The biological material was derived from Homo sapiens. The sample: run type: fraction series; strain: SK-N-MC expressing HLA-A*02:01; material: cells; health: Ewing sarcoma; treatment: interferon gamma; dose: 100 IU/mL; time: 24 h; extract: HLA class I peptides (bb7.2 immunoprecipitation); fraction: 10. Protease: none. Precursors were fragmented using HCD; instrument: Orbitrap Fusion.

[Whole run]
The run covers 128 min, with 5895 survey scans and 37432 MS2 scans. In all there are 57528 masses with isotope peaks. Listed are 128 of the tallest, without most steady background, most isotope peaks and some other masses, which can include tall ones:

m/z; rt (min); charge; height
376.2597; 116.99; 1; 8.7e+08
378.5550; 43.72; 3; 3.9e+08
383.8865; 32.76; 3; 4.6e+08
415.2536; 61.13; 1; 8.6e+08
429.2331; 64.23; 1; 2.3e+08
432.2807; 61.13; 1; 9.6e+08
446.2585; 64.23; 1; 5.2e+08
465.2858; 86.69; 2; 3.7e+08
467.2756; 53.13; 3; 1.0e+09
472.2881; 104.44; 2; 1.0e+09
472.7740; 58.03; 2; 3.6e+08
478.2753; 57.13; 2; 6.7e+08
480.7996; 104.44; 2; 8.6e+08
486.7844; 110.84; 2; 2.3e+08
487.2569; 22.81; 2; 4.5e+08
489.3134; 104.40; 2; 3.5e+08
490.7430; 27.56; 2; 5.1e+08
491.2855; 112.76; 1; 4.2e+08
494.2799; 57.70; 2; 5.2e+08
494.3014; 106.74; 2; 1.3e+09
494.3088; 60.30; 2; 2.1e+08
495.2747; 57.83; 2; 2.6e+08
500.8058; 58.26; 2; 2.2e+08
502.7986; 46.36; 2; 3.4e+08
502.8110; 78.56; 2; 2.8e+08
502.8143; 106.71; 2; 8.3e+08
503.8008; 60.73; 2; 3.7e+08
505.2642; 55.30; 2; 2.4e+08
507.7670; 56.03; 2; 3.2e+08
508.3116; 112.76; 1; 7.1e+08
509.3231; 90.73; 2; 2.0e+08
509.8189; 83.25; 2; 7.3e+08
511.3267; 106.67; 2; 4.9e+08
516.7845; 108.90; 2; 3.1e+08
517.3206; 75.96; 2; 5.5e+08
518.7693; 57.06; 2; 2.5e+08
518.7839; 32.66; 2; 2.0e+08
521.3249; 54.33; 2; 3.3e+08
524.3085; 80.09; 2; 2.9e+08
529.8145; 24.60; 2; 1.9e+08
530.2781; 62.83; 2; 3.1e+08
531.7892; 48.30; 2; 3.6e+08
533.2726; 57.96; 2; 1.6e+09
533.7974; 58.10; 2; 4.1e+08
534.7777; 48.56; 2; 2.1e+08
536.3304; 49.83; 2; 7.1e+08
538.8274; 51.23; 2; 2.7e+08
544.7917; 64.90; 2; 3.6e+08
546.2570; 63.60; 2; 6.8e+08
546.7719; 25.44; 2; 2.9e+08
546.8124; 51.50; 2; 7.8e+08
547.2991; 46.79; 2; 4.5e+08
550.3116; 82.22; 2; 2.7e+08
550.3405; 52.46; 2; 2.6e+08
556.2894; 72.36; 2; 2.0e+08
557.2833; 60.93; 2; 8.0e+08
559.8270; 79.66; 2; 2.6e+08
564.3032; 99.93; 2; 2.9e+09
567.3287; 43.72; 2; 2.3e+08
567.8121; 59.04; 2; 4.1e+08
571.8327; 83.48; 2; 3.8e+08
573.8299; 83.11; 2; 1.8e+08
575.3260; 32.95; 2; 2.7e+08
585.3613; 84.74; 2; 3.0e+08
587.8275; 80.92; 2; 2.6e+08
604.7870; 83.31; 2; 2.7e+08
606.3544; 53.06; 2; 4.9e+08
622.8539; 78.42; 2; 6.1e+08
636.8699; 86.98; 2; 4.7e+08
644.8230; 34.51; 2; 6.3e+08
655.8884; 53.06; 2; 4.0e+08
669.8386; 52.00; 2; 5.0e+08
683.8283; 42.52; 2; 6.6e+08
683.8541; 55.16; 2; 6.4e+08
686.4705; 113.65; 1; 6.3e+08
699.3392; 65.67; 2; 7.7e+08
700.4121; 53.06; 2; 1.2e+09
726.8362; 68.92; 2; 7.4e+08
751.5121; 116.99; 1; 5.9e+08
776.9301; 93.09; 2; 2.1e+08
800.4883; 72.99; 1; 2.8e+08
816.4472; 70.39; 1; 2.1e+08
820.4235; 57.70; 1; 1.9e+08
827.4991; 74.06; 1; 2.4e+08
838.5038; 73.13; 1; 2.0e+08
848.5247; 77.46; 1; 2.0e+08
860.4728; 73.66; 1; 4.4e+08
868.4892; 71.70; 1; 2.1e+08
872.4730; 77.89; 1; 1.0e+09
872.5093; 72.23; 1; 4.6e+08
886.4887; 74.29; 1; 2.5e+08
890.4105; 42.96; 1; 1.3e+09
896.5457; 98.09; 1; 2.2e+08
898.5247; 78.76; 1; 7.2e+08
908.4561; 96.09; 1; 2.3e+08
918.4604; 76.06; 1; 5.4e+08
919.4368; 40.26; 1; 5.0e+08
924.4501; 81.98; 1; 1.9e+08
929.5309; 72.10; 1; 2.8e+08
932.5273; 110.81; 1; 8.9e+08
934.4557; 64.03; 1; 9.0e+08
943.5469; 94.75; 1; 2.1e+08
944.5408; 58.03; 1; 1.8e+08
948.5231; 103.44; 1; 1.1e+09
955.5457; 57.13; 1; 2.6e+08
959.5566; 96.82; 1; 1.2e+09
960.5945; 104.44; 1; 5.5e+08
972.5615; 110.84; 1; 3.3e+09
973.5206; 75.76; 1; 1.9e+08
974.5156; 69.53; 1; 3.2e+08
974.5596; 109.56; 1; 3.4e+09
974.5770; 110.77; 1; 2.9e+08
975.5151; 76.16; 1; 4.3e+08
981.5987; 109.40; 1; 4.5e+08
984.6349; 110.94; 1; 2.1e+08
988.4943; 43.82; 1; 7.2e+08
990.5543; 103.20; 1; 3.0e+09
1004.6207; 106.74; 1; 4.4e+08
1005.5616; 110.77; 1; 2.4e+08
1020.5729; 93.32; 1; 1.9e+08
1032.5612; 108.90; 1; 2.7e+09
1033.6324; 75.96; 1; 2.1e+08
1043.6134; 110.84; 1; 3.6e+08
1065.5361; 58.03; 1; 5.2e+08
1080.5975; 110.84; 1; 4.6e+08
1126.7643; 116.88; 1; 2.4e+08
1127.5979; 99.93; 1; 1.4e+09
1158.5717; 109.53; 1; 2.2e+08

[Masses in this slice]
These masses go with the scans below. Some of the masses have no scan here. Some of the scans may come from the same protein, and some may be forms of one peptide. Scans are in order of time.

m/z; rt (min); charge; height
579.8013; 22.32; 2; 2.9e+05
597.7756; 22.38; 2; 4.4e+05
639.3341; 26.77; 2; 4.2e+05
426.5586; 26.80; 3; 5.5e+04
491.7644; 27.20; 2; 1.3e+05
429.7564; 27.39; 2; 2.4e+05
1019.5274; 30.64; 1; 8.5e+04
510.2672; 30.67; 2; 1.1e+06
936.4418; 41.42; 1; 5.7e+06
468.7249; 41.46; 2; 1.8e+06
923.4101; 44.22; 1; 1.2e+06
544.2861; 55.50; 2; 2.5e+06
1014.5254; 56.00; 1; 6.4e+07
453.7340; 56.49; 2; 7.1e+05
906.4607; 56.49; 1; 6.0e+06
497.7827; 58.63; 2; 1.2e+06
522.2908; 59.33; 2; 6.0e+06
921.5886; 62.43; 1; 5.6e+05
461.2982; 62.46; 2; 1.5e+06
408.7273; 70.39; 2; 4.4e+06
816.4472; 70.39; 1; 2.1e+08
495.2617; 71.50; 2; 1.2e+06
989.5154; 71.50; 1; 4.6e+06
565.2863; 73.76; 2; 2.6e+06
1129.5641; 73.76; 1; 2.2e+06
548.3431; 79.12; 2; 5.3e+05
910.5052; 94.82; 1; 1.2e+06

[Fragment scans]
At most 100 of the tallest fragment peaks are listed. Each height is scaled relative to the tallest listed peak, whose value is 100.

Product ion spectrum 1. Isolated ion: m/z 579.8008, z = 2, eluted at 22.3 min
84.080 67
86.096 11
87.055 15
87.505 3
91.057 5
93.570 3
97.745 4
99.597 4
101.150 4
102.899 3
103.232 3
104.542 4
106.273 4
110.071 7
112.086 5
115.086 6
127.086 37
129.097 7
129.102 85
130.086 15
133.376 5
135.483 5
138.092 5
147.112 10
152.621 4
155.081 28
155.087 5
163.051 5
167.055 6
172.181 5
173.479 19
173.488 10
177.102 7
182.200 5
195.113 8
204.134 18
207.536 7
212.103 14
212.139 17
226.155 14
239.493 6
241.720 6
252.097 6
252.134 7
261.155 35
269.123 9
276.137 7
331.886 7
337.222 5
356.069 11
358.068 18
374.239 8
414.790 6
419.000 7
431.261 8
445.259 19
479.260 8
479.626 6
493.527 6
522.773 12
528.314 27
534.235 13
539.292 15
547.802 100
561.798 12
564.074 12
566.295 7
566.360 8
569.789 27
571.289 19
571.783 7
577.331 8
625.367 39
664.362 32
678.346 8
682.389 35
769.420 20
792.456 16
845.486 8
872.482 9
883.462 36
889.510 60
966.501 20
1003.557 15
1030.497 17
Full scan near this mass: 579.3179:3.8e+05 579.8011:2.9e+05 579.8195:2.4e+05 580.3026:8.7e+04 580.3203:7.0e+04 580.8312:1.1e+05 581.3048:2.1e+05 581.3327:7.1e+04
Suggested sequence: KM[+15.9949]NSGPPGLGGK
Confidence: firm, 99%
Competing matches: n/a
Source protein: Ribosome biogenesis regulatory protein homolog (RRS1, Q15050)
Peak identities: 147.112 = y1 +K, 204.134 = y2 +G, 261.155 = y3 +G, 374.239 = y4 +L, 431.261 = y5 +G, 528.314 = y6 +P, 625.367 = y7 +P, 682.389 = y8 +G, 769.420 = y9 +S, 883.462 = y10 +N, 1030.497 = y11 +M[+15.9949], 276.137 = b2 +KM[+15.9949], 534.235 = b5 +NSG, 129.102 = y1-H2O, 130.086 = y1-NH3, 966.501 = y11-CH4SO, 212.139 = b2-CH4SO, 547.802 = precursor-CH4SO++, 571.289 = precursor-NH3++, 252.134 = internal GPP, 479.260 = internal PPGLGG, 84.080 = K-NH3 immonium, 86.096 = L/I immonium, 87.055 = N immonium

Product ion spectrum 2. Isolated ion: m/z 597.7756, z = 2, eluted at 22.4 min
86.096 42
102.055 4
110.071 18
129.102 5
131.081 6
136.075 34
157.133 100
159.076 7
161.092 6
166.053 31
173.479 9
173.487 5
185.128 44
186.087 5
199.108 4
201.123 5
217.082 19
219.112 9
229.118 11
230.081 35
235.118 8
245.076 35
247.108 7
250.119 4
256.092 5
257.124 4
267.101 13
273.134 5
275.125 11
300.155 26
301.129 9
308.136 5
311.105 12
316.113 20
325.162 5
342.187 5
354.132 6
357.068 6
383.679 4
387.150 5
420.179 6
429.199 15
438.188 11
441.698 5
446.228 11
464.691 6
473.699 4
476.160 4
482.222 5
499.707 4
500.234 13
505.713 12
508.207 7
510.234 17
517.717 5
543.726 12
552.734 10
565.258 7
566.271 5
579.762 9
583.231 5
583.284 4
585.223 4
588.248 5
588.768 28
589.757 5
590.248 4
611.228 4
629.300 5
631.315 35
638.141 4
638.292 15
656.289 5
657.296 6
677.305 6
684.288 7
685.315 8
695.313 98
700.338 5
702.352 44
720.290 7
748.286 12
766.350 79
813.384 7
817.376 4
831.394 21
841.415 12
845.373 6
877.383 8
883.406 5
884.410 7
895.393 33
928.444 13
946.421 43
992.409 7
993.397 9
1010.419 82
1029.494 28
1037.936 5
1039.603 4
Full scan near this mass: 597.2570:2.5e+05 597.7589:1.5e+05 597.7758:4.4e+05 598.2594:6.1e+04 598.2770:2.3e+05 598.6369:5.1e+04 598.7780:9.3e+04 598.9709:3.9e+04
Suggested sequence: ALDEAGQRSTM[+15.9949]
Confidence: firm, 99%
Competing matches: n/a
Source protein: Plasma membrane ascorbate-dependent reductase CYBRD1 (CYBRD1, Q53TN4)
Peak identities: 166.053 = y1 +M[+15.9949], 267.101 = y2 +T, 354.132 = y3 +S, 510.234 = y4 +R, 638.292 = y5 +Q, 695.313 = y6 +G, 766.350 = y7 +A, 383.679 = y7++, 895.393 = y8 +E, 1010.419 = y9 +D, 505.713 = y9++, 185.128 = b2 +AL, 300.155 = b3 +D, 429.199 = b4 +E, 500.234 = b5 +A, 685.315 = b7 +GQ, 841.415 = b8 +R, 928.444 = b9 +S, 1029.494 = b10 +T, 631.315 = y6-CH4SO, 677.305 = y6-H2O, 702.352 = y7-CH4SO, 831.394 = y8-CH4SO, 877.383 = y8-H2O, 946.421 = y9-CH4SO, 992.409 = y9-H2O, 993.397 = y9-NH3, 482.222 = b5-H2O, 157.133 = a2, 588.768 = precursor-H2O++, 186.087 = internal GQ, 201.123 = internal LD-CO, 217.082 = internal DE-CO, 229.118 = internal LD, 245.076 = internal DE, 257.124 = internal AGQ, 316.113 = internal DEA, 342.187 = internal GQR, 86.096 = L/I immonium, 102.055 = E immonium

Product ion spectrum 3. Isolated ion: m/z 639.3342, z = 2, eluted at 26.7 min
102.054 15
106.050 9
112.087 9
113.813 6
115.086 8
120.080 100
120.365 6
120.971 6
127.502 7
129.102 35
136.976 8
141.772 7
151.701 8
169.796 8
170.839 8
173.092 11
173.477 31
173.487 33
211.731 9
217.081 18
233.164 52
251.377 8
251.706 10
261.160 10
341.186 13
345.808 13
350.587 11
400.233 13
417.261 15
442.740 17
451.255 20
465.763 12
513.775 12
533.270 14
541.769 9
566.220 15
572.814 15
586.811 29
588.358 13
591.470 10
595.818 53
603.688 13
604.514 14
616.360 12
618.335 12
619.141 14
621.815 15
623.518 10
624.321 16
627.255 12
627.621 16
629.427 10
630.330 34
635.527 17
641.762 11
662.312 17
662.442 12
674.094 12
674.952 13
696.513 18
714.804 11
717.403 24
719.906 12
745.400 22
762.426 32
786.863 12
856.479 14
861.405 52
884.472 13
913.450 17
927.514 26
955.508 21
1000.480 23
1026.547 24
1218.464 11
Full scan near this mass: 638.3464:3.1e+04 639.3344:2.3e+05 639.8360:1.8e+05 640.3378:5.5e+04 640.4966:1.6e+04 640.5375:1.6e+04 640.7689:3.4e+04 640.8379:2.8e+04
Suggested sequence: FLRAQERAAES
Confidence: firm, 99%
Competing matches: n/a
Source protein: Large ribosomal subunit protein uL18 (RPL5, P46777)
Peak identities: 106.050 = y1 +S, 533.270 = y5, 662.312 = y6 +E, 861.405 = y8 +AQ, 261.160 = b2 +FL, 417.261 = b3 +R, 616.360 = b5 +AQ, 745.400 = b6 +E, 451.255 = b7++ +R, 586.811 = b10++ +AAE, 217.081 = y2-H2O, 1000.480 = y9-NH3, 400.233 = b3-NH3, 884.472 = b7-NH3, 442.740 = b7-NH3++, 955.508 = b8-NH3, 1026.547 = b9-NH3, 513.775 = b9-NH3++, 233.164 = a2, 588.358 = a5, 717.403 = a6, 630.330 = precursor-H2O++, 102.054 = E immonium, 112.087 = R-NH3 immonium, 120.080 = F immonium

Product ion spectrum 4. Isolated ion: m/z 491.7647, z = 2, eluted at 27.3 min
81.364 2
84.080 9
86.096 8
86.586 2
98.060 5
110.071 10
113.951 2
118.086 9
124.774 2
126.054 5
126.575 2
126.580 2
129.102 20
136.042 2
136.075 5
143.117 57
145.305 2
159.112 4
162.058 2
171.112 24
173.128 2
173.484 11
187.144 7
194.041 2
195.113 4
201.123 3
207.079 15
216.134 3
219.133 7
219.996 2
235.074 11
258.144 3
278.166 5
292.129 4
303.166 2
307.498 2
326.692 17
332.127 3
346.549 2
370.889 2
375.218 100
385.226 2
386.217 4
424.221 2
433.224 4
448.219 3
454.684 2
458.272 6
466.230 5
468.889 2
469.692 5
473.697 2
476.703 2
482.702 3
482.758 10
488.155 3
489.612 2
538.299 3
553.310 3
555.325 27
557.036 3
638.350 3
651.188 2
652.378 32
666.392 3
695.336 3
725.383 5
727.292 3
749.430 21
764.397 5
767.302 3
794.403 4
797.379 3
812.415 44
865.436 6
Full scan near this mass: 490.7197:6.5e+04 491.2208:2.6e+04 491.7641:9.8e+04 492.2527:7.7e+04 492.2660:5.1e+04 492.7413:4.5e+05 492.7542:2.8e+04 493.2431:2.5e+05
Suggested sequence: AVSSKYQTV
Confidence: firm, 99%
Competing matches: n/a
Source protein: Probable ATP-dependent RNA helicase DDX47 (DDX47, Q9H0S4)
Peak identities: 118.086 = y1 +V, 219.133 = y2 +T, 638.350 = y5 +KYQ, 725.383 = y6 +S, 812.415 = y7 +S, 171.112 = b2 +AV, 258.144 = b3 +S, 764.397 = b7, 865.436 = b8 +T, 433.224 = b8++, 201.123 = y2-H2O, 794.403 = y7-H2O, 424.221 = b8-H2O++, 143.117 = a2, 482.758 = precursor-H2O++, 303.166 = internal SSK, 466.230 = internal SSKY, 84.080 = K-NH3 immonium, 136.075 = Y immonium

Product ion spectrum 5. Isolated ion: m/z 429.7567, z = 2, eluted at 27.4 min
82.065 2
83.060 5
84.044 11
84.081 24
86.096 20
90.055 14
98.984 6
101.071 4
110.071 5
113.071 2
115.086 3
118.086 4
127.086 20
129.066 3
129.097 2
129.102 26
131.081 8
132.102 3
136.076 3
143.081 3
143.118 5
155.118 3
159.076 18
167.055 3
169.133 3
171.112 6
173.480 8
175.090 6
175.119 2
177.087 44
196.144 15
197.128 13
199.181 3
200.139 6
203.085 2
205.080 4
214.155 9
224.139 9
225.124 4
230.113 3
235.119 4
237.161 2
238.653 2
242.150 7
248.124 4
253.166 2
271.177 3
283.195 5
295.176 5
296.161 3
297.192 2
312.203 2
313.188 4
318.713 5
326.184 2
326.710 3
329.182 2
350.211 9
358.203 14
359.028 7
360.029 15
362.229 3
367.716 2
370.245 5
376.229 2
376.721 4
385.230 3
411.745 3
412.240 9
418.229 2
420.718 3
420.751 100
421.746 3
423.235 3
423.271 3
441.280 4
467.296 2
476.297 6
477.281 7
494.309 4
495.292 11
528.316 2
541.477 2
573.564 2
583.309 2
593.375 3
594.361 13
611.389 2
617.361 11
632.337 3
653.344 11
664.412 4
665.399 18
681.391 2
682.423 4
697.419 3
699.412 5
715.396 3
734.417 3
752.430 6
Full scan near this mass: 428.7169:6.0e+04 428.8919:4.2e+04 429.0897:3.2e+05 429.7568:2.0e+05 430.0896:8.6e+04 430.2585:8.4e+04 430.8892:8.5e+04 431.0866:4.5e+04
Suggested sequence: QLAKAVASA
Confidence: firm, 99%
Competing matches: n/a
Source protein: Talin-1 (TLN1, Q9Y490)
Peak identities: 90.055 = y1 +A, 177.087 = y2 +S, 248.124 = y3 +A, 418.229 = y5 +AV, 617.361 = y7 +AK, 242.150 = b2 +QL, 313.188 = b3 +A, 441.280 = b4 +K, 611.389 = b6 +AV, 682.423 = b7 +A, 385.230 = b8++ +S, 159.076 = y2-H2O, 230.113 = y3-H2O, 329.182 = y4-H2O, 528.316 = y6-H2O, 224.139 = b2-H2O, 225.124 = b2-NH3, 295.176 = b3-H2O, 296.161 = b3-NH3, 423.271 = b4-H2O, 494.309 = b5-H2O, 495.292 = b5-NH3, 593.375 = b6-H2O, 594.361 = b6-NH3, 297.192 = b6-H2O++, 664.412 = b7-H2O, 665.399 = b7-NH3, 752.430 = b8-NH3, 376.229 = b8-H2O++, 376.721 = b8-NH3++, 101.071 = a1, 214.155 = a2, 420.751 = precursor-H2O++, 143.118 = internal AV-CO, 171.112 = internal AV, 200.139 = internal AK, 271.177 = internal AKA, 370.245 = internal AKAV, 84.044 = Q-NH3 immonium, 84.081 = K-NH3 immonium, 86.096 = L/I immonium

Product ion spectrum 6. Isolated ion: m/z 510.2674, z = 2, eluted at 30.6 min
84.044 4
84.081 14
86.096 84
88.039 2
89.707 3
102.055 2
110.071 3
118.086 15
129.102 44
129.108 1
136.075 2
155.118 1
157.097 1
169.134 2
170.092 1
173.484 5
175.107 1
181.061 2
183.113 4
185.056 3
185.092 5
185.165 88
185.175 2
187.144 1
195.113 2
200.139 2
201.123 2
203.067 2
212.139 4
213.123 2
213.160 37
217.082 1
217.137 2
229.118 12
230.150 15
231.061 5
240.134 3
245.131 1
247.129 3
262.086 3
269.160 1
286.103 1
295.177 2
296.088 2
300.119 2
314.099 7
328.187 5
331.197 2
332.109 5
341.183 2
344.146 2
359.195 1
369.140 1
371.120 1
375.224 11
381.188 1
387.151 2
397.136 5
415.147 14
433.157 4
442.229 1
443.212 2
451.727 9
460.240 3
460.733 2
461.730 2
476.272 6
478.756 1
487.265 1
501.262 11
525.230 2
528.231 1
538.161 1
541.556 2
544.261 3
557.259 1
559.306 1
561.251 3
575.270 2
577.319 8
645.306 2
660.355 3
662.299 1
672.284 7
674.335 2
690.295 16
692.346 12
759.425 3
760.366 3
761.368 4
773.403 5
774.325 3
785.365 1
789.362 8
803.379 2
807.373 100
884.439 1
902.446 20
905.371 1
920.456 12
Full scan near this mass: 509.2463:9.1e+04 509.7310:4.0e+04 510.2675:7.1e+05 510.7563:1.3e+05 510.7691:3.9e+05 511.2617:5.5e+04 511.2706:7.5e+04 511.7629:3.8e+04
Suggested sequence: VIDDTTKEV
Confidence: firm, 99%
Competing matches: n/a
Source protein: Dihydrolipoyllysine-residue succinyltransferase component of 2-oxoglutarate dehydrogenase complex, mitochondrial (DLST, P36957)
Peak identities: 118.086 = y1 +V, 247.129 = y2 +E, 375.224 = y3 +K, 476.272 = y4 +T, 577.319 = y5 +T, 692.346 = y6 +D, 807.373 = y7 +D, 920.456 = y8 +I, 460.733 = y8++, 213.160 = b2 +VI, 328.187 = b3 +D, 443.212 = b4 +D, 544.261 = b5 +T, 645.306 = b6 +T, 773.403 = b7 +K, 902.446 = b8 +E, 451.727 = b8++, 229.118 = y2-H2O, 559.306 = y5-H2O, 674.335 = y6-H2O, 789.362 = y7-H2O, 884.439 = b8-H2O, 185.165 = a2, 501.262 = precursor-H2O++, 203.067 = internal DD-CO, 212.139 = internal TK-H2O, 217.082 = internal DT, 230.150 = internal TK, 231.061 = internal DD, 314.099 = internal DDT-H2O, 331.197 = internal TTK, 332.109 = internal DDT, 341.183 = internal TKE-H2O, 344.146 = internal IDD, 359.195 = internal TKE, 433.157 = internal DDTT, 460.240 = internal TTKE, 84.044 = E-H2O immonium, 84.081 = K-NH3 immonium, 86.096 = L/I immonium, 88.039 = D immonium, 102.055 = E immonium

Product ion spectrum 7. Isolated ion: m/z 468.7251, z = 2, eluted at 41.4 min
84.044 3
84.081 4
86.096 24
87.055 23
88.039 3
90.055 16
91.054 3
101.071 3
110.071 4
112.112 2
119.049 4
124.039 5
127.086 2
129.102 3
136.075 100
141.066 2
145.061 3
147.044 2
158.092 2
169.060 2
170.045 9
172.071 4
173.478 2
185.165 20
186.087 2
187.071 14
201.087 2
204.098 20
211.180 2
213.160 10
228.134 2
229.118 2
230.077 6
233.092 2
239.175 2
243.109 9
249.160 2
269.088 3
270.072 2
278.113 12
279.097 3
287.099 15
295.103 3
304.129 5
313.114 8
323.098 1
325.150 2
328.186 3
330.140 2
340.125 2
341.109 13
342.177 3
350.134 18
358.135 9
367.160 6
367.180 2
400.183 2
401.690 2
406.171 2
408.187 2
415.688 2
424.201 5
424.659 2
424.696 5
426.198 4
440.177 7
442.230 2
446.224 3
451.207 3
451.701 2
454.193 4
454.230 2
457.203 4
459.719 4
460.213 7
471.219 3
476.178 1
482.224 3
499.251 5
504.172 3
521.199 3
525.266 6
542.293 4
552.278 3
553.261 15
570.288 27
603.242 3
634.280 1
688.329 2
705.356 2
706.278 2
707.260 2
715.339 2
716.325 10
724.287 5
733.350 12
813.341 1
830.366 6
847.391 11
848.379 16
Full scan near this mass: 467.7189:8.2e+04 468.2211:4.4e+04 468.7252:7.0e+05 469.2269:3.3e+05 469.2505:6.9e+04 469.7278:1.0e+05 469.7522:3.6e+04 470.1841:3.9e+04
Suggested sequence: VLDNGAYNA
Confidence: firm, 99%
Competing matches: n/a
Source protein: Actin-related protein 6 (ACTR6, Q9GZN1)
Peak identities: 90.055 = y1 +A, 204.098 = y2 +N, 367.160 = y3 +Y, 724.287 = y7, 213.160 = b2 +VL, 328.186 = b3 +D, 442.230 = b4 +N, 499.251 = b5 +G, 570.288 = b6 +A, 733.350 = b7 +Y, 847.391 = b8 +N, 186.087 = y2-H2O, 187.071 = y2-NH3, 350.134 = y3-NH3, 706.278 = y7-H2O, 707.260 = y7-NH3, 482.224 = b5-NH3, 552.278 = b6-H2O, 553.261 = b6-NH3, 715.339 = b7-H2O, 716.325 = b7-NH3, 830.366 = b8-NH3, 185.165 = a2, 542.293 = a6, 705.356 = a7, 459.719 = precursor-H2O++, 460.213 = precursor-NH3++, 172.071 = internal NG, 229.118 = internal LD, 230.077 = internal DN, 243.109 = internal NGA, 278.113 = internal YN, 287.099 = internal DNG, 358.135 = internal DNGA, 400.183 = internal LDNG, 406.171 = internal NGAY, 86.096 = L/I immonium, 87.055 = N immonium, 88.039 = D immonium, 136.075 = Y immonium

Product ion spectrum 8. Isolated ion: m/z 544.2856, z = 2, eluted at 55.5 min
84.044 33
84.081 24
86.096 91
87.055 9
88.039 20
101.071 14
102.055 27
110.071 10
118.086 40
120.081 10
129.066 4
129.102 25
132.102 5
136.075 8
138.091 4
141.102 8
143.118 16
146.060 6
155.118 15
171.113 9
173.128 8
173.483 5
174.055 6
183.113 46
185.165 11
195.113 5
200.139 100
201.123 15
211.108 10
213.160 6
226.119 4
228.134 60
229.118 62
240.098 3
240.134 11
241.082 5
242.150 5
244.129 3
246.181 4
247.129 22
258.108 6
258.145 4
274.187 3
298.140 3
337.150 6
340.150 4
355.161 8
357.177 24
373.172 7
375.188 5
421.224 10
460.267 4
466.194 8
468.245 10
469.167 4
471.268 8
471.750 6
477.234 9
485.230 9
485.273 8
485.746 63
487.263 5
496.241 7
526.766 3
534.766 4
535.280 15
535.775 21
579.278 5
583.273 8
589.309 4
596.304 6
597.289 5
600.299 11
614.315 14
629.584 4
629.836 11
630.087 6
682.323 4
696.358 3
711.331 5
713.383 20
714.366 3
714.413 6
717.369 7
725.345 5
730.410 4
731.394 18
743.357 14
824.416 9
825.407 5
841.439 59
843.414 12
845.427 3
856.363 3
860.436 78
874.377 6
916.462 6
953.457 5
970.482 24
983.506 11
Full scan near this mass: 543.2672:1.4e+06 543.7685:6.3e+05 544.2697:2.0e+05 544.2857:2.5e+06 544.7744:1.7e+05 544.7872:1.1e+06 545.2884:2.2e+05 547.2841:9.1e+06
Suggested sequence: NLEKDLQEV
Confidence: firm, 99%
Competing matches: n/a
Source protein: Talin-1 (TLN1, Q9Y490)
Peak identities: 118.086 = y1 +V, 247.129 = y2 +E, 375.188 = y3 +Q, 731.394 = y6 +KDL, 860.436 = y7 +E, 487.263 = y8++ +L, 228.134 = b2 +NL, 357.177 = b3 +E, 485.273 = b4 +K, 600.299 = b5 +D, 713.383 = b6 +L, 841.439 = b7 +Q, 421.224 = b7++, 970.482 = b8 +E, 485.746 = b8++, 229.118 = y2-H2O, 714.366 = y6-NH3, 843.414 = y7-NH3, 211.108 = b2-NH3, 340.150 = b3-NH3, 468.245 = b4-NH3, 583.273 = b5-NH3, 696.358 = b6-NH3, 824.416 = b7-NH3, 953.457 = b8-NH3, 477.234 = b8-NH3++, 87.055 = a1, 200.139 = a2, 535.280 = precursor-H2O++, 535.775 = precursor-NH3++, 240.098 = internal QE-H2O, 240.134 = internal EK-H2O, 244.129 = internal KD, 258.108 = internal QE, 258.145 = internal EK, 355.161 = internal EKD-H2O, 373.172 = internal EKD, 84.044 = E-H2O immonium, 84.081 = K-NH3 immonium, 86.096 = L/I immonium, 88.039 = D immonium, 101.071 = Q immonium, 102.055 = E immonium
Likely co-fragmented peptide: GLAQQEWRV [z=2] - 171.113 = b2, 242.150 = b3, 274.187 = y2, 460.267 = y3, 589.309 = y4, 717.369 = y5, 845.427 = y6, 916.462 = y7

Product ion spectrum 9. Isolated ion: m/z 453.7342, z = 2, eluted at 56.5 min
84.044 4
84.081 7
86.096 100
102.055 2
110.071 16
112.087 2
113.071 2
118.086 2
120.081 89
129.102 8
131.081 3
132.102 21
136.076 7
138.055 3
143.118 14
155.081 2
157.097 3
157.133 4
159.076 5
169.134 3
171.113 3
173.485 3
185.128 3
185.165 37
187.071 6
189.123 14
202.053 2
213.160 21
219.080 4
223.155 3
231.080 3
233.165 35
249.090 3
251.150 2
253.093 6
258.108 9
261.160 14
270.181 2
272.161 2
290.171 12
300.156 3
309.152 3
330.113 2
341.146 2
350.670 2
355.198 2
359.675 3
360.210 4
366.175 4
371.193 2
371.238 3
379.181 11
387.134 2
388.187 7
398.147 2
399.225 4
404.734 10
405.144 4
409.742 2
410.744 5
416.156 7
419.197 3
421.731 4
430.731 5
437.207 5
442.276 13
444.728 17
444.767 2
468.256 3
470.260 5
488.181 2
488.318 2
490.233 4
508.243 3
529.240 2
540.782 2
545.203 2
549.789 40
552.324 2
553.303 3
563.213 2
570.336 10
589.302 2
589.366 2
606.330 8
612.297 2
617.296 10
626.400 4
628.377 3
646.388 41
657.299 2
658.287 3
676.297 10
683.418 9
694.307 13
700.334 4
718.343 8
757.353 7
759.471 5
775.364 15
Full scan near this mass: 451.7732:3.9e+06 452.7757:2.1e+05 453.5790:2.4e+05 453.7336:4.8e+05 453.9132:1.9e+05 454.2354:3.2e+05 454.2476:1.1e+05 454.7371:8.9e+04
Suggested sequence: VLGEAM[+15.9949]TGI
Confidence: firm, 99%
Competing matches: n/a
Source protein: Talin-1 (TLN1, Q9Y490)
Peak identities: 132.102 = y1 +I, 189.123 = y2 +G, 290.171 = y3 +T, 437.207 = y4 +M[+15.9949], 508.243 = y5 +A, 694.307 = y7 +GE, 213.160 = b2 +VL, 270.181 = b3 +G, 399.225 = b4 +E, 470.260 = b5 +A, 617.296 = b6 +M[+15.9949], 718.343 = b7 +T, 775.364 = b8 +G, 171.113 = y2-H2O, 272.161 = y3-H2O, 419.197 = y4-H2O, 490.233 = y5-H2O, 676.297 = y7-H2O, 700.334 = b7-H2O, 757.353 = b8-H2O, 185.165 = a2, 589.302 = a6, 444.728 = precursor-H2O++, 258.108 = internal GEA, 300.156 = internal LGE, 371.193 = internal LGEA, 405.144 = internal GEAM[+15.9949], 84.044 = E-H2O immonium, 86.096 = L/I immonium, 102.055 = E immonium

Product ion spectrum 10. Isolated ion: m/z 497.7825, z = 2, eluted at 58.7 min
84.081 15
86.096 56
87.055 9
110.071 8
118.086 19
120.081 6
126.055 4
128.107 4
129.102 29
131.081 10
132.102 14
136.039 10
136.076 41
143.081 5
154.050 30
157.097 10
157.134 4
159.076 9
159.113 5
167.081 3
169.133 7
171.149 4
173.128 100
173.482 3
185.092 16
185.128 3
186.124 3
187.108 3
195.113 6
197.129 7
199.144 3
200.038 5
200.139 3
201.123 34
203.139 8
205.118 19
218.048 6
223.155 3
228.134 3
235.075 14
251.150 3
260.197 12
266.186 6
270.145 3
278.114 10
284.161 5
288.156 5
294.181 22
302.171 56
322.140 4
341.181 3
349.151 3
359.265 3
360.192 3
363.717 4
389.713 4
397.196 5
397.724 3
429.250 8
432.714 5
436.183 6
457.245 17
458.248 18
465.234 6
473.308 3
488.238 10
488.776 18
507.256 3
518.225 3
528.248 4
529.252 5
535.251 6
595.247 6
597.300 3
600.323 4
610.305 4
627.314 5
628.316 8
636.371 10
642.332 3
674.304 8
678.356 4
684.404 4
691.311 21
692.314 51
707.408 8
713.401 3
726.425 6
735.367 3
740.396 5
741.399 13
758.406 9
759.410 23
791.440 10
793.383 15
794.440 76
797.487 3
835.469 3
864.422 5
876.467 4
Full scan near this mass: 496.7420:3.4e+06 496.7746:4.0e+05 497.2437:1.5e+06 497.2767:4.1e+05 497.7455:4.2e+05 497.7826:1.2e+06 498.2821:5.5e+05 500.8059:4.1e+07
Suggested sequence: SLSAYNVKL
Confidence: firm, 99%
Competing matches: n/a
Source protein: Cerebral cavernous malformations 2 protein (CCM2, Q9BSQ5)
Peak identities: 132.102 = y1 +L, 260.197 = y2 +K, 359.265 = y3 +V, 473.308 = y4 +N, 636.371 = y5 +Y, 707.408 = y6 +A, 794.440 = y7 +S, 397.724 = y7++, 201.123 = b2 +SL, 288.156 = b3 +S, 735.367 = b7, 270.145 = b3-H2O, 341.181 = b4-H2O, 173.128 = a2, 488.776 = precursor-H2O++, 322.140 = internal SAY, 349.151 = internal AYN, 436.183 = internal SAYN, 84.081 = K-NH3 immonium, 86.096 = L/I immonium, 87.055 = N immonium, 136.076 = Y immonium
Likely co-fragmented peptide: SM[+15.9949]PPVYPSV [z=2] - 118.086 = y1, 205.118 = y2, 235.075 = b2, 302.171 = y3, 465.234 = y4, 528.248 = b5, 691.311 = b6, 758.406 = y7

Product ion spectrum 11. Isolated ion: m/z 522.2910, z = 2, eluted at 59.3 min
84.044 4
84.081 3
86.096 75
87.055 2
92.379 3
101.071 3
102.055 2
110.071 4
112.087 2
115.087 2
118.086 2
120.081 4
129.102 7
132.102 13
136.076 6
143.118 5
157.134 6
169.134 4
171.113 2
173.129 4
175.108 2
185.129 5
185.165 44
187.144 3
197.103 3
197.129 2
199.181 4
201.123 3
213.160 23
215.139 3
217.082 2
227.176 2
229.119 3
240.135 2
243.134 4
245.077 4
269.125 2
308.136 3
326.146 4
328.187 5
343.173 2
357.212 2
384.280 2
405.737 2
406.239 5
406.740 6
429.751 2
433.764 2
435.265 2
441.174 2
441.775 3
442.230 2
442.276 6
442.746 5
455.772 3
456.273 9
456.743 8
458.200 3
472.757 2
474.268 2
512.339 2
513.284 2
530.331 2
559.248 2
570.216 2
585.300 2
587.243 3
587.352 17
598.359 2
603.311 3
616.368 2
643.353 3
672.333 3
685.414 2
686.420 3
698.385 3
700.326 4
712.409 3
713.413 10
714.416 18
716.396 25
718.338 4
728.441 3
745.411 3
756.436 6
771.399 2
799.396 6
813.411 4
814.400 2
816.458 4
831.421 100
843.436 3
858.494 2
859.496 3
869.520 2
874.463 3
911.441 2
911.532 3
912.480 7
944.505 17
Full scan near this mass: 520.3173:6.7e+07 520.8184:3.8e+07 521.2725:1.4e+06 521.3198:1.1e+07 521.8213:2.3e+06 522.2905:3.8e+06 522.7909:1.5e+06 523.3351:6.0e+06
Suggested sequence: VIDEADRIL
Confidence: fair, 70%
Competing matches: VLDEADRIL - speculative, 15%; VLDEADRLL - speculative, 15%
I/L variants: identical fragment masses.
Source protein: ATP-dependent RNA helicase DDX18 (DDX18, Q9NVP1) (or a close relative)
Peak identities under the best match: 132.102 = y1 +L, 587.352 = y5, 716.396 = y6 +E, 831.421 = y7 +D, 944.505 = y8 +I, 472.757 = y8++, 213.160 = b2 +VI, 328.187 = b3 +D, 799.396 = b7, 912.480 = b8 +I, 456.743 = b8++, 227.176 = y2-H2O, 698.385 = y6-H2O, 813.411 = y7-H2O, 814.400 = y7-NH3, 185.165 = a2, 771.399 = a7, 513.284 = precursor-H2O++, 201.123 = internal ID-CO, 217.082 = internal DE-CO, 229.119 = internal ID, 245.077 = internal DE, 343.173 = internal ADR, 84.044 = E-H2O immonium, 86.096 = L/I immonium, 102.055 = E immonium, 112.087 = R-NH3 immonium

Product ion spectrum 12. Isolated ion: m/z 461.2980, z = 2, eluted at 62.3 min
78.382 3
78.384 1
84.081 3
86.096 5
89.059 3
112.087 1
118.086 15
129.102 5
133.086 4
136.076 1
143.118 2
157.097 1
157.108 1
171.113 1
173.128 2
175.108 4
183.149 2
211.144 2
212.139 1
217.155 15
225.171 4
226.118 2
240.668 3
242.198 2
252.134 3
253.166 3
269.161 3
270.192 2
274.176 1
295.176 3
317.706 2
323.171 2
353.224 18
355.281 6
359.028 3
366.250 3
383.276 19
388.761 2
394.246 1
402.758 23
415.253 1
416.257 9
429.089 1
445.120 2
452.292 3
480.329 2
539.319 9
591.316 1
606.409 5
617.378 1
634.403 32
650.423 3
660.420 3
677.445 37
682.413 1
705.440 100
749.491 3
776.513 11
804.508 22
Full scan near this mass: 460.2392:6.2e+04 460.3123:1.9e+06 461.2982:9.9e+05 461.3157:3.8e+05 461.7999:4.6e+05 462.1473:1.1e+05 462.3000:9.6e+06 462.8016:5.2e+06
Suggested sequence: RLLPPGAVV
Confidence: firm, 99%
Competing matches: n/a
Source protein: Cytoplasmic tRNA 2-thiolation protein 1 (CTU1, Q7Z7A3)
Peak identities: 118.086 = y1 +V, 217.155 = y2 +V, 539.319 = y6, 270.192 = b2 +RL, 383.276 = b3 +L, 480.329 = b4 +P, 240.668 = b4++, 634.403 = b6 +PG, 317.706 = b6++, 705.440 = b7 +A, 353.224 = b7++, 804.508 = b8 +V, 402.758 = b8++, 253.166 = b2-NH3, 366.250 = b3-NH3, 617.378 = b6-NH3, 394.246 = b8-NH3++, 242.198 = a2, 355.281 = a3, 606.409 = a6, 677.445 = a7, 776.513 = a8, 452.292 = precursor-H2O++, 143.118 = internal AV-CO, 171.113 = internal AV, 183.149 = internal LP-CO, 211.144 = internal LP, 226.118 = internal PGA, 252.134 = internal PPG, 323.171 = internal PPGA, 86.096 = L/I immonium, 112.087 = R-NH3 immonium

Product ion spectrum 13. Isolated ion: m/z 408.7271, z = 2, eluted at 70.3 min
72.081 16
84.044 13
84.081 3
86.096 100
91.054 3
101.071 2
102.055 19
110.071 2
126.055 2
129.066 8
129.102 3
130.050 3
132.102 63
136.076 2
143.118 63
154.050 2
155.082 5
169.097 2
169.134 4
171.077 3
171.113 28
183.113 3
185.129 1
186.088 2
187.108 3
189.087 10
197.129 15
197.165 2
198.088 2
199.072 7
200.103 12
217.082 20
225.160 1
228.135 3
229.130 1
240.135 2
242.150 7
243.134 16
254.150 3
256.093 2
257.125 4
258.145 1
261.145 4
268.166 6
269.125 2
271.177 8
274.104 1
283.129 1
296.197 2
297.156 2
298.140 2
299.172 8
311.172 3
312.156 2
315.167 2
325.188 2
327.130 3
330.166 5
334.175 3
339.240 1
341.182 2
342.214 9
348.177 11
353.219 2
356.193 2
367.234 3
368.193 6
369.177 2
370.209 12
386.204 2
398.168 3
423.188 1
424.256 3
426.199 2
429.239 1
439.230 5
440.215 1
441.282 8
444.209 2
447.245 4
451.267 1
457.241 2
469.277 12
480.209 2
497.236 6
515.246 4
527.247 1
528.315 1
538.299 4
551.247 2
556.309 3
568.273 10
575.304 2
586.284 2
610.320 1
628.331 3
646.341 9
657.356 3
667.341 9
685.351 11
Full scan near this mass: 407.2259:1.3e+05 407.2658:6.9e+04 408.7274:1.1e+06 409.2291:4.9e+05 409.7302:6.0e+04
Suggested sequence: GLAGAVSEL
Confidence: firm, 99%
Competing matches: n/a
Source protein: Talin-1 (TLN1, Q9Y490)
Peak identities: 132.102 = y1 +L, 261.145 = y2 +E, 348.177 = y3 +S, 447.245 = y4 +V, 575.304 = y6 +GA, 646.341 = y7 +A, 171.113 = b2 +GL, 242.150 = b3 +A, 299.172 = b4 +G, 370.209 = b5 +A, 469.277 = b6 +V, 556.309 = b7 +S, 685.351 = b8 +E, 243.134 = y2-H2O, 330.166 = y3-H2O, 429.239 = y4-H2O, 628.331 = y7-H2O, 451.267 = b6-H2O, 538.299 = b7-H2O, 667.341 = b8-H2O, 143.118 = a2, 271.177 = a4, 342.214 = a5, 441.282 = a6, 528.315 = a7, 657.356 = a8, 101.071 = internal AG-CO, 129.066 = internal AG, 169.097 = internal VS-H2O, 185.129 = internal LA, 187.108 = internal VS, 189.087 = internal SE-CO, 199.072 = internal SE-H2O, 200.103 = internal AGA, 217.082 = internal SE, 228.135 = internal GAV, 240.135 = internal AVS-H2O, 258.145 = internal AVS, 315.167 = internal GAVS, 72.081 = V immonium, 84.044 = E-H2O immonium, 86.096 = L/I immonium, 102.055 = E immonium

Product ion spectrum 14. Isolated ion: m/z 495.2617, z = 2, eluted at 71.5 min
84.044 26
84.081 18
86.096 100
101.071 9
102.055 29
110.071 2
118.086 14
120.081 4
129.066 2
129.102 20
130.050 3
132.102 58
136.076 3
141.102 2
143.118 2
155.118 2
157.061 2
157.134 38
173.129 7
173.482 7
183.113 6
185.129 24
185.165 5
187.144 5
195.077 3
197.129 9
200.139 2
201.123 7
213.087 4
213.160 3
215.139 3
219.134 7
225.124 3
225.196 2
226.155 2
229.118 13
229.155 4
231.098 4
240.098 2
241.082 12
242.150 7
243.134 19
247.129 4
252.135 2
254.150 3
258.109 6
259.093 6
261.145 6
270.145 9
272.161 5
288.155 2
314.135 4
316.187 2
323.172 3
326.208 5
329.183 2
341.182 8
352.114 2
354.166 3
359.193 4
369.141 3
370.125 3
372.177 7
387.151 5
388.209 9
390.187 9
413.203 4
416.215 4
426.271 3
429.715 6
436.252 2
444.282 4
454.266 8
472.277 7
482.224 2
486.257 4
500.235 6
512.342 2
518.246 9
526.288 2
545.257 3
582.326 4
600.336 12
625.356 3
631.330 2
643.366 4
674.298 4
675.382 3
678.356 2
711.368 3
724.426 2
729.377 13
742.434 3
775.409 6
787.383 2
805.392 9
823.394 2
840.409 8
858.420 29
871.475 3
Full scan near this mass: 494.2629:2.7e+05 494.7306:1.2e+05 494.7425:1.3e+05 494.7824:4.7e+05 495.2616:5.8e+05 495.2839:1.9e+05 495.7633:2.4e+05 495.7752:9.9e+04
Suggested sequence: ALSSLQEEL
Confidence: good, 85%
Competing matches: ETKLQEEL - speculative, 15%
Another sequence also explains some of the peaks.
Source protein: Cell cycle progression protein 1 (CCPG1, Q9ULG6)
Peak identities under the best match: 132.102 = y1 +L, 261.145 = y2 +E, 390.187 = y3 +E, 518.246 = y4 +Q, 631.330 = y5 +L, 805.392 = y7 +SS, 185.129 = b2 +AL, 272.161 = b3 +S, 359.193 = b4 +S, 472.277 = b5 +L, 600.336 = b6 +Q, 729.377 = b7 +E, 858.420 = b8 +E, 243.134 = y2-H2O, 372.177 = y3-H2O, 500.235 = y4-H2O, 787.383 = y7-H2O, 254.150 = b3-H2O, 341.182 = b4-H2O, 454.266 = b5-H2O, 582.326 = b6-H2O, 711.368 = b7-H2O, 840.409 = b8-H2O, 157.134 = a2, 444.282 = a5, 486.257 = precursor-H2O++, 173.129 = internal LS-CO, 183.113 = internal LS-H2O, 201.123 = internal LS, 231.098 = internal EE-CO, 240.098 = internal QE-H2O, 241.082 = internal EE-H2O, 242.150 = internal LQ, 258.109 = internal QE, 259.093 = internal EE, 270.145 = internal LSS-H2O, 288.155 = internal LSS, 329.183 = internal SLQ, 369.141 = internal QEE-H2O, 387.151 = internal QEE, 416.215 = internal SSLQ, 84.044 = E-H2O immonium, 86.096 = L/I immonium, 101.071 = Q immonium, 102.055 = E immonium

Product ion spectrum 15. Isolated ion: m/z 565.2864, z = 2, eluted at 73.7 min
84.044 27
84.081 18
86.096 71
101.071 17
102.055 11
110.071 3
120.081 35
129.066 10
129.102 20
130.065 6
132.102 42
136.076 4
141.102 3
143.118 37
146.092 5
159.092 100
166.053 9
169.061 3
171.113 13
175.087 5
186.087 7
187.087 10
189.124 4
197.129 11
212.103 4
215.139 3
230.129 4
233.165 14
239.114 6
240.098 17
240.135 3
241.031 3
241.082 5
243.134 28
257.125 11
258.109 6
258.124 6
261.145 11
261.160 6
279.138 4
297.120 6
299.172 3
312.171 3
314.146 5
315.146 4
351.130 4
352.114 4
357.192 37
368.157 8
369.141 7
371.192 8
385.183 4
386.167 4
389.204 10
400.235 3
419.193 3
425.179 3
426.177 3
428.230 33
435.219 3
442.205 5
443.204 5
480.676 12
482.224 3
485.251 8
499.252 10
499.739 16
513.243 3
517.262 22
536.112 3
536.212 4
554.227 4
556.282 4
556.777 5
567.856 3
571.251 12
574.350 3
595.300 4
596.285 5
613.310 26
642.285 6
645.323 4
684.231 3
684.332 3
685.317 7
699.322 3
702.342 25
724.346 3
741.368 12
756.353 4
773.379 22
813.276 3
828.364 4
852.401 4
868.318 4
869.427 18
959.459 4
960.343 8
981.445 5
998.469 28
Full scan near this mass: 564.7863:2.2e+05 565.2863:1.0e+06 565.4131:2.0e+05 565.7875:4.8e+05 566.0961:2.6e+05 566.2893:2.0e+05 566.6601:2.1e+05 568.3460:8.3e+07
Suggested sequence: GLWAGQQQEL
Confidence: firm, 99%
Competing matches: n/a
Source protein: Pecanex-like protein 3 (PCNX3, Q9H6A9) (or a close relative)
Peak identities: 132.102 = y1 +L, 261.145 = y2 +E, 389.204 = y3 +Q, 517.262 = y4 +Q, 645.323 = y5 +Q, 702.342 = y6 +G, 773.379 = y7 +A, 959.459 = y8 +W, 171.113 = b2 +GL, 357.192 = b3 +W, 428.230 = b4 +A, 485.251 = b5 +G, 613.310 = b6 +Q, 741.368 = b7 +Q, 869.427 = b8 +Q, 998.469 = b9 +E, 243.134 = y2-H2O, 371.192 = y3-H2O, 499.252 = y4-H2O, 684.332 = y6-H2O, 685.317 = y6-NH3, 756.353 = y7-NH3, 595.300 = b6-H2O, 596.285 = b6-NH3, 724.346 = b7-NH3, 852.401 = b8-NH3, 981.445 = b9-NH3, 143.118 = a2, 400.235 = a4, 556.282 = precursor-H2O++, 556.777 = precursor-NH3++, 129.066 = internal AG, 186.087 = internal GQ, 230.129 = internal WA-CO, 240.098 = internal QE-H2O, 257.125 = internal QQ, 258.109 = internal QE, 258.124 = internal WA, 314.146 = internal GQQ, 315.146 = internal WAG, 368.157 = internal QQE-H2O, 385.183 = internal QQQ, 386.167 = internal QQE, 442.205 = internal GQQQ, 443.204 = internal WAGQ, 84.044 = E-H2O immonium, 86.096 = L/I immonium, 101.071 = Q immonium, 102.055 = E immonium, 159.092 = W immonium

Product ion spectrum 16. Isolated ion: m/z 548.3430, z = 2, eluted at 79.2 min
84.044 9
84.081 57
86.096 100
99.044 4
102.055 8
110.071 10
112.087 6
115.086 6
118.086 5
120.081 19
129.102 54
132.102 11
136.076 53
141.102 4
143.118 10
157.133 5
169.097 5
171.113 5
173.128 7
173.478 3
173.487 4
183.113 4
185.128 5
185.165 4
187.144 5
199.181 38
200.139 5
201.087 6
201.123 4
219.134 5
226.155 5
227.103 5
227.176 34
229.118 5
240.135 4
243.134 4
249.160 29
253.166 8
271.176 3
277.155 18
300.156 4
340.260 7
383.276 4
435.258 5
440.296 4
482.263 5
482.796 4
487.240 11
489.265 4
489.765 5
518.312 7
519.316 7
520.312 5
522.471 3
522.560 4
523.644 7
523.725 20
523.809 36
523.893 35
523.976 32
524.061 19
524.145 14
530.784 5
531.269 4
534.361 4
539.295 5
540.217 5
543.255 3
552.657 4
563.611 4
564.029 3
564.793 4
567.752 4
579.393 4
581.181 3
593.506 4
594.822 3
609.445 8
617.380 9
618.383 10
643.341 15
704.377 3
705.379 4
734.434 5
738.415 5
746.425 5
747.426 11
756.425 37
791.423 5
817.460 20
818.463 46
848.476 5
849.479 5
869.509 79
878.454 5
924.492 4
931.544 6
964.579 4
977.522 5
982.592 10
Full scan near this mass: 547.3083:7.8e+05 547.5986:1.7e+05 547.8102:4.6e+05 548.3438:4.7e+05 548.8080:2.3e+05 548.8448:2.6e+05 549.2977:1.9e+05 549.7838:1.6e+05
Suggested sequence: LLILRPEEL
Confidence: firm, 99%
Competing matches: n/a
Source protein: ATP-dependent RNA helicase DDX18 (DDX18, Q9NVP1)
Peak identities: 132.102 = y1 +L, 487.240 = y4 +PEE, 643.341 = y5 +R, 756.425 = y6 +L, 869.509 = y7 +I, 435.258 = y7++, 982.592 = y8 +L, 227.176 = b2 +LL, 340.260 = b3 +I, 609.445 = b5 +LR, 964.579 = b8 +PEE, 482.796 = b8++, 243.134 = y2-H2O, 738.415 = y6-H2O, 199.181 = a2, 383.276 = internal ILR, 84.044 = E-H2O immonium, 86.096 = L/I immonium, 102.055 = E immonium, 112.087 = R-NH3 immonium
Likely co-fragmented peptide: YLAEVMVRL [z=2] - 277.155 = b2, 518.312 = y4, 617.380 = y5, 746.425 = y6, 817.460 = y7

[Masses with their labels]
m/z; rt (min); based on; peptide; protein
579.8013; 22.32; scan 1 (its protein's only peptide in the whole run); KM[+15.9949]NSGPPGLGGK; RRS1 (rests on one peptide)
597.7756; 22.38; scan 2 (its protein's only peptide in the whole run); ALDEAGQRSTM[+15.9949]; CYBRD1 (rests on one peptide)
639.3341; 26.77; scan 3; FLRAQERAAES; RPL5
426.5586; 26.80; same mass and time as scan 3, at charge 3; FLRAQERAAES; RPL5
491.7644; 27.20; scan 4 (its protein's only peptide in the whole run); AVSSKYQTV; DDX47 (rests on one peptide)
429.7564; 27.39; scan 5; QLAKAVASA; TLN1
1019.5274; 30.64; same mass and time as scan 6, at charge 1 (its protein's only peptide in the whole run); VIDDTTKEV; DLST (rests on one peptide)
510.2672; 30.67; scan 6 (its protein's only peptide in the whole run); VIDDTTKEV; DLST (rests on one peptide)
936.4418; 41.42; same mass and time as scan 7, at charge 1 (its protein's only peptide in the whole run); VLDNGAYNA; ACTR6 (rests on one peptide)
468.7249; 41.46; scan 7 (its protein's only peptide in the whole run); VLDNGAYNA; ACTR6 (rests on one peptide)
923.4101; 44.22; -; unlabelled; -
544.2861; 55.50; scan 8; NLEKDLQEV; TLN1
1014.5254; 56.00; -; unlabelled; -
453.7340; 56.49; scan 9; VLGEAM[+15.9949]TGI; TLN1
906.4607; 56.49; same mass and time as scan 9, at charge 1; VLGEAM[+15.9949]TGI; TLN1
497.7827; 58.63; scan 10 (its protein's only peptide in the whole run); SLSAYNVKL; CCM2 (rests on one peptide)
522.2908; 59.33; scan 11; VIDEADRIL (I or L uncertain); DDX18 (or a close relative)
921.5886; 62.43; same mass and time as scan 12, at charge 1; RLLPPGAVV; CTU1
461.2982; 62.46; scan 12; RLLPPGAVV; CTU1
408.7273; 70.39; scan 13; GLAGAVSEL; TLN1
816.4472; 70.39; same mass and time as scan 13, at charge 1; GLAGAVSEL; TLN1
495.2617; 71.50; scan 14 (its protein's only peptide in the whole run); ALSSLQEEL; CCPG1 (rests on one peptide)
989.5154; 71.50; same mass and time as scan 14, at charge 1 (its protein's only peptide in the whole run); ALSSLQEEL; CCPG1 (rests on one peptide)
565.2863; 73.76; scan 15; GLWAGQQQEL; PCNX3 (or a close relative)
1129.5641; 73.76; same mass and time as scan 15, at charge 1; GLWAGQQQEL; PCNX3 (or a close relative)
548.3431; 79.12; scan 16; LLILRPEEL; DDX18
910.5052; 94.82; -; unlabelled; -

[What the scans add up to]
- Scans 5, 8, 9 and 13: 4 peptides of Talin-1 (TLN1, Q9Y490). These scans cover residues 614-622, 670-678, 1059-1067 and 1402-1410 of its 2541 residues.
- Scans 11 and 16: 2 peptides of ATP-dependent RNA helicase DDX18 (DDX18, Q9NVP1). These scans cover residues 331-339 and 527-535 of its 670 residues. 1 of the peptides could also come from a close relative.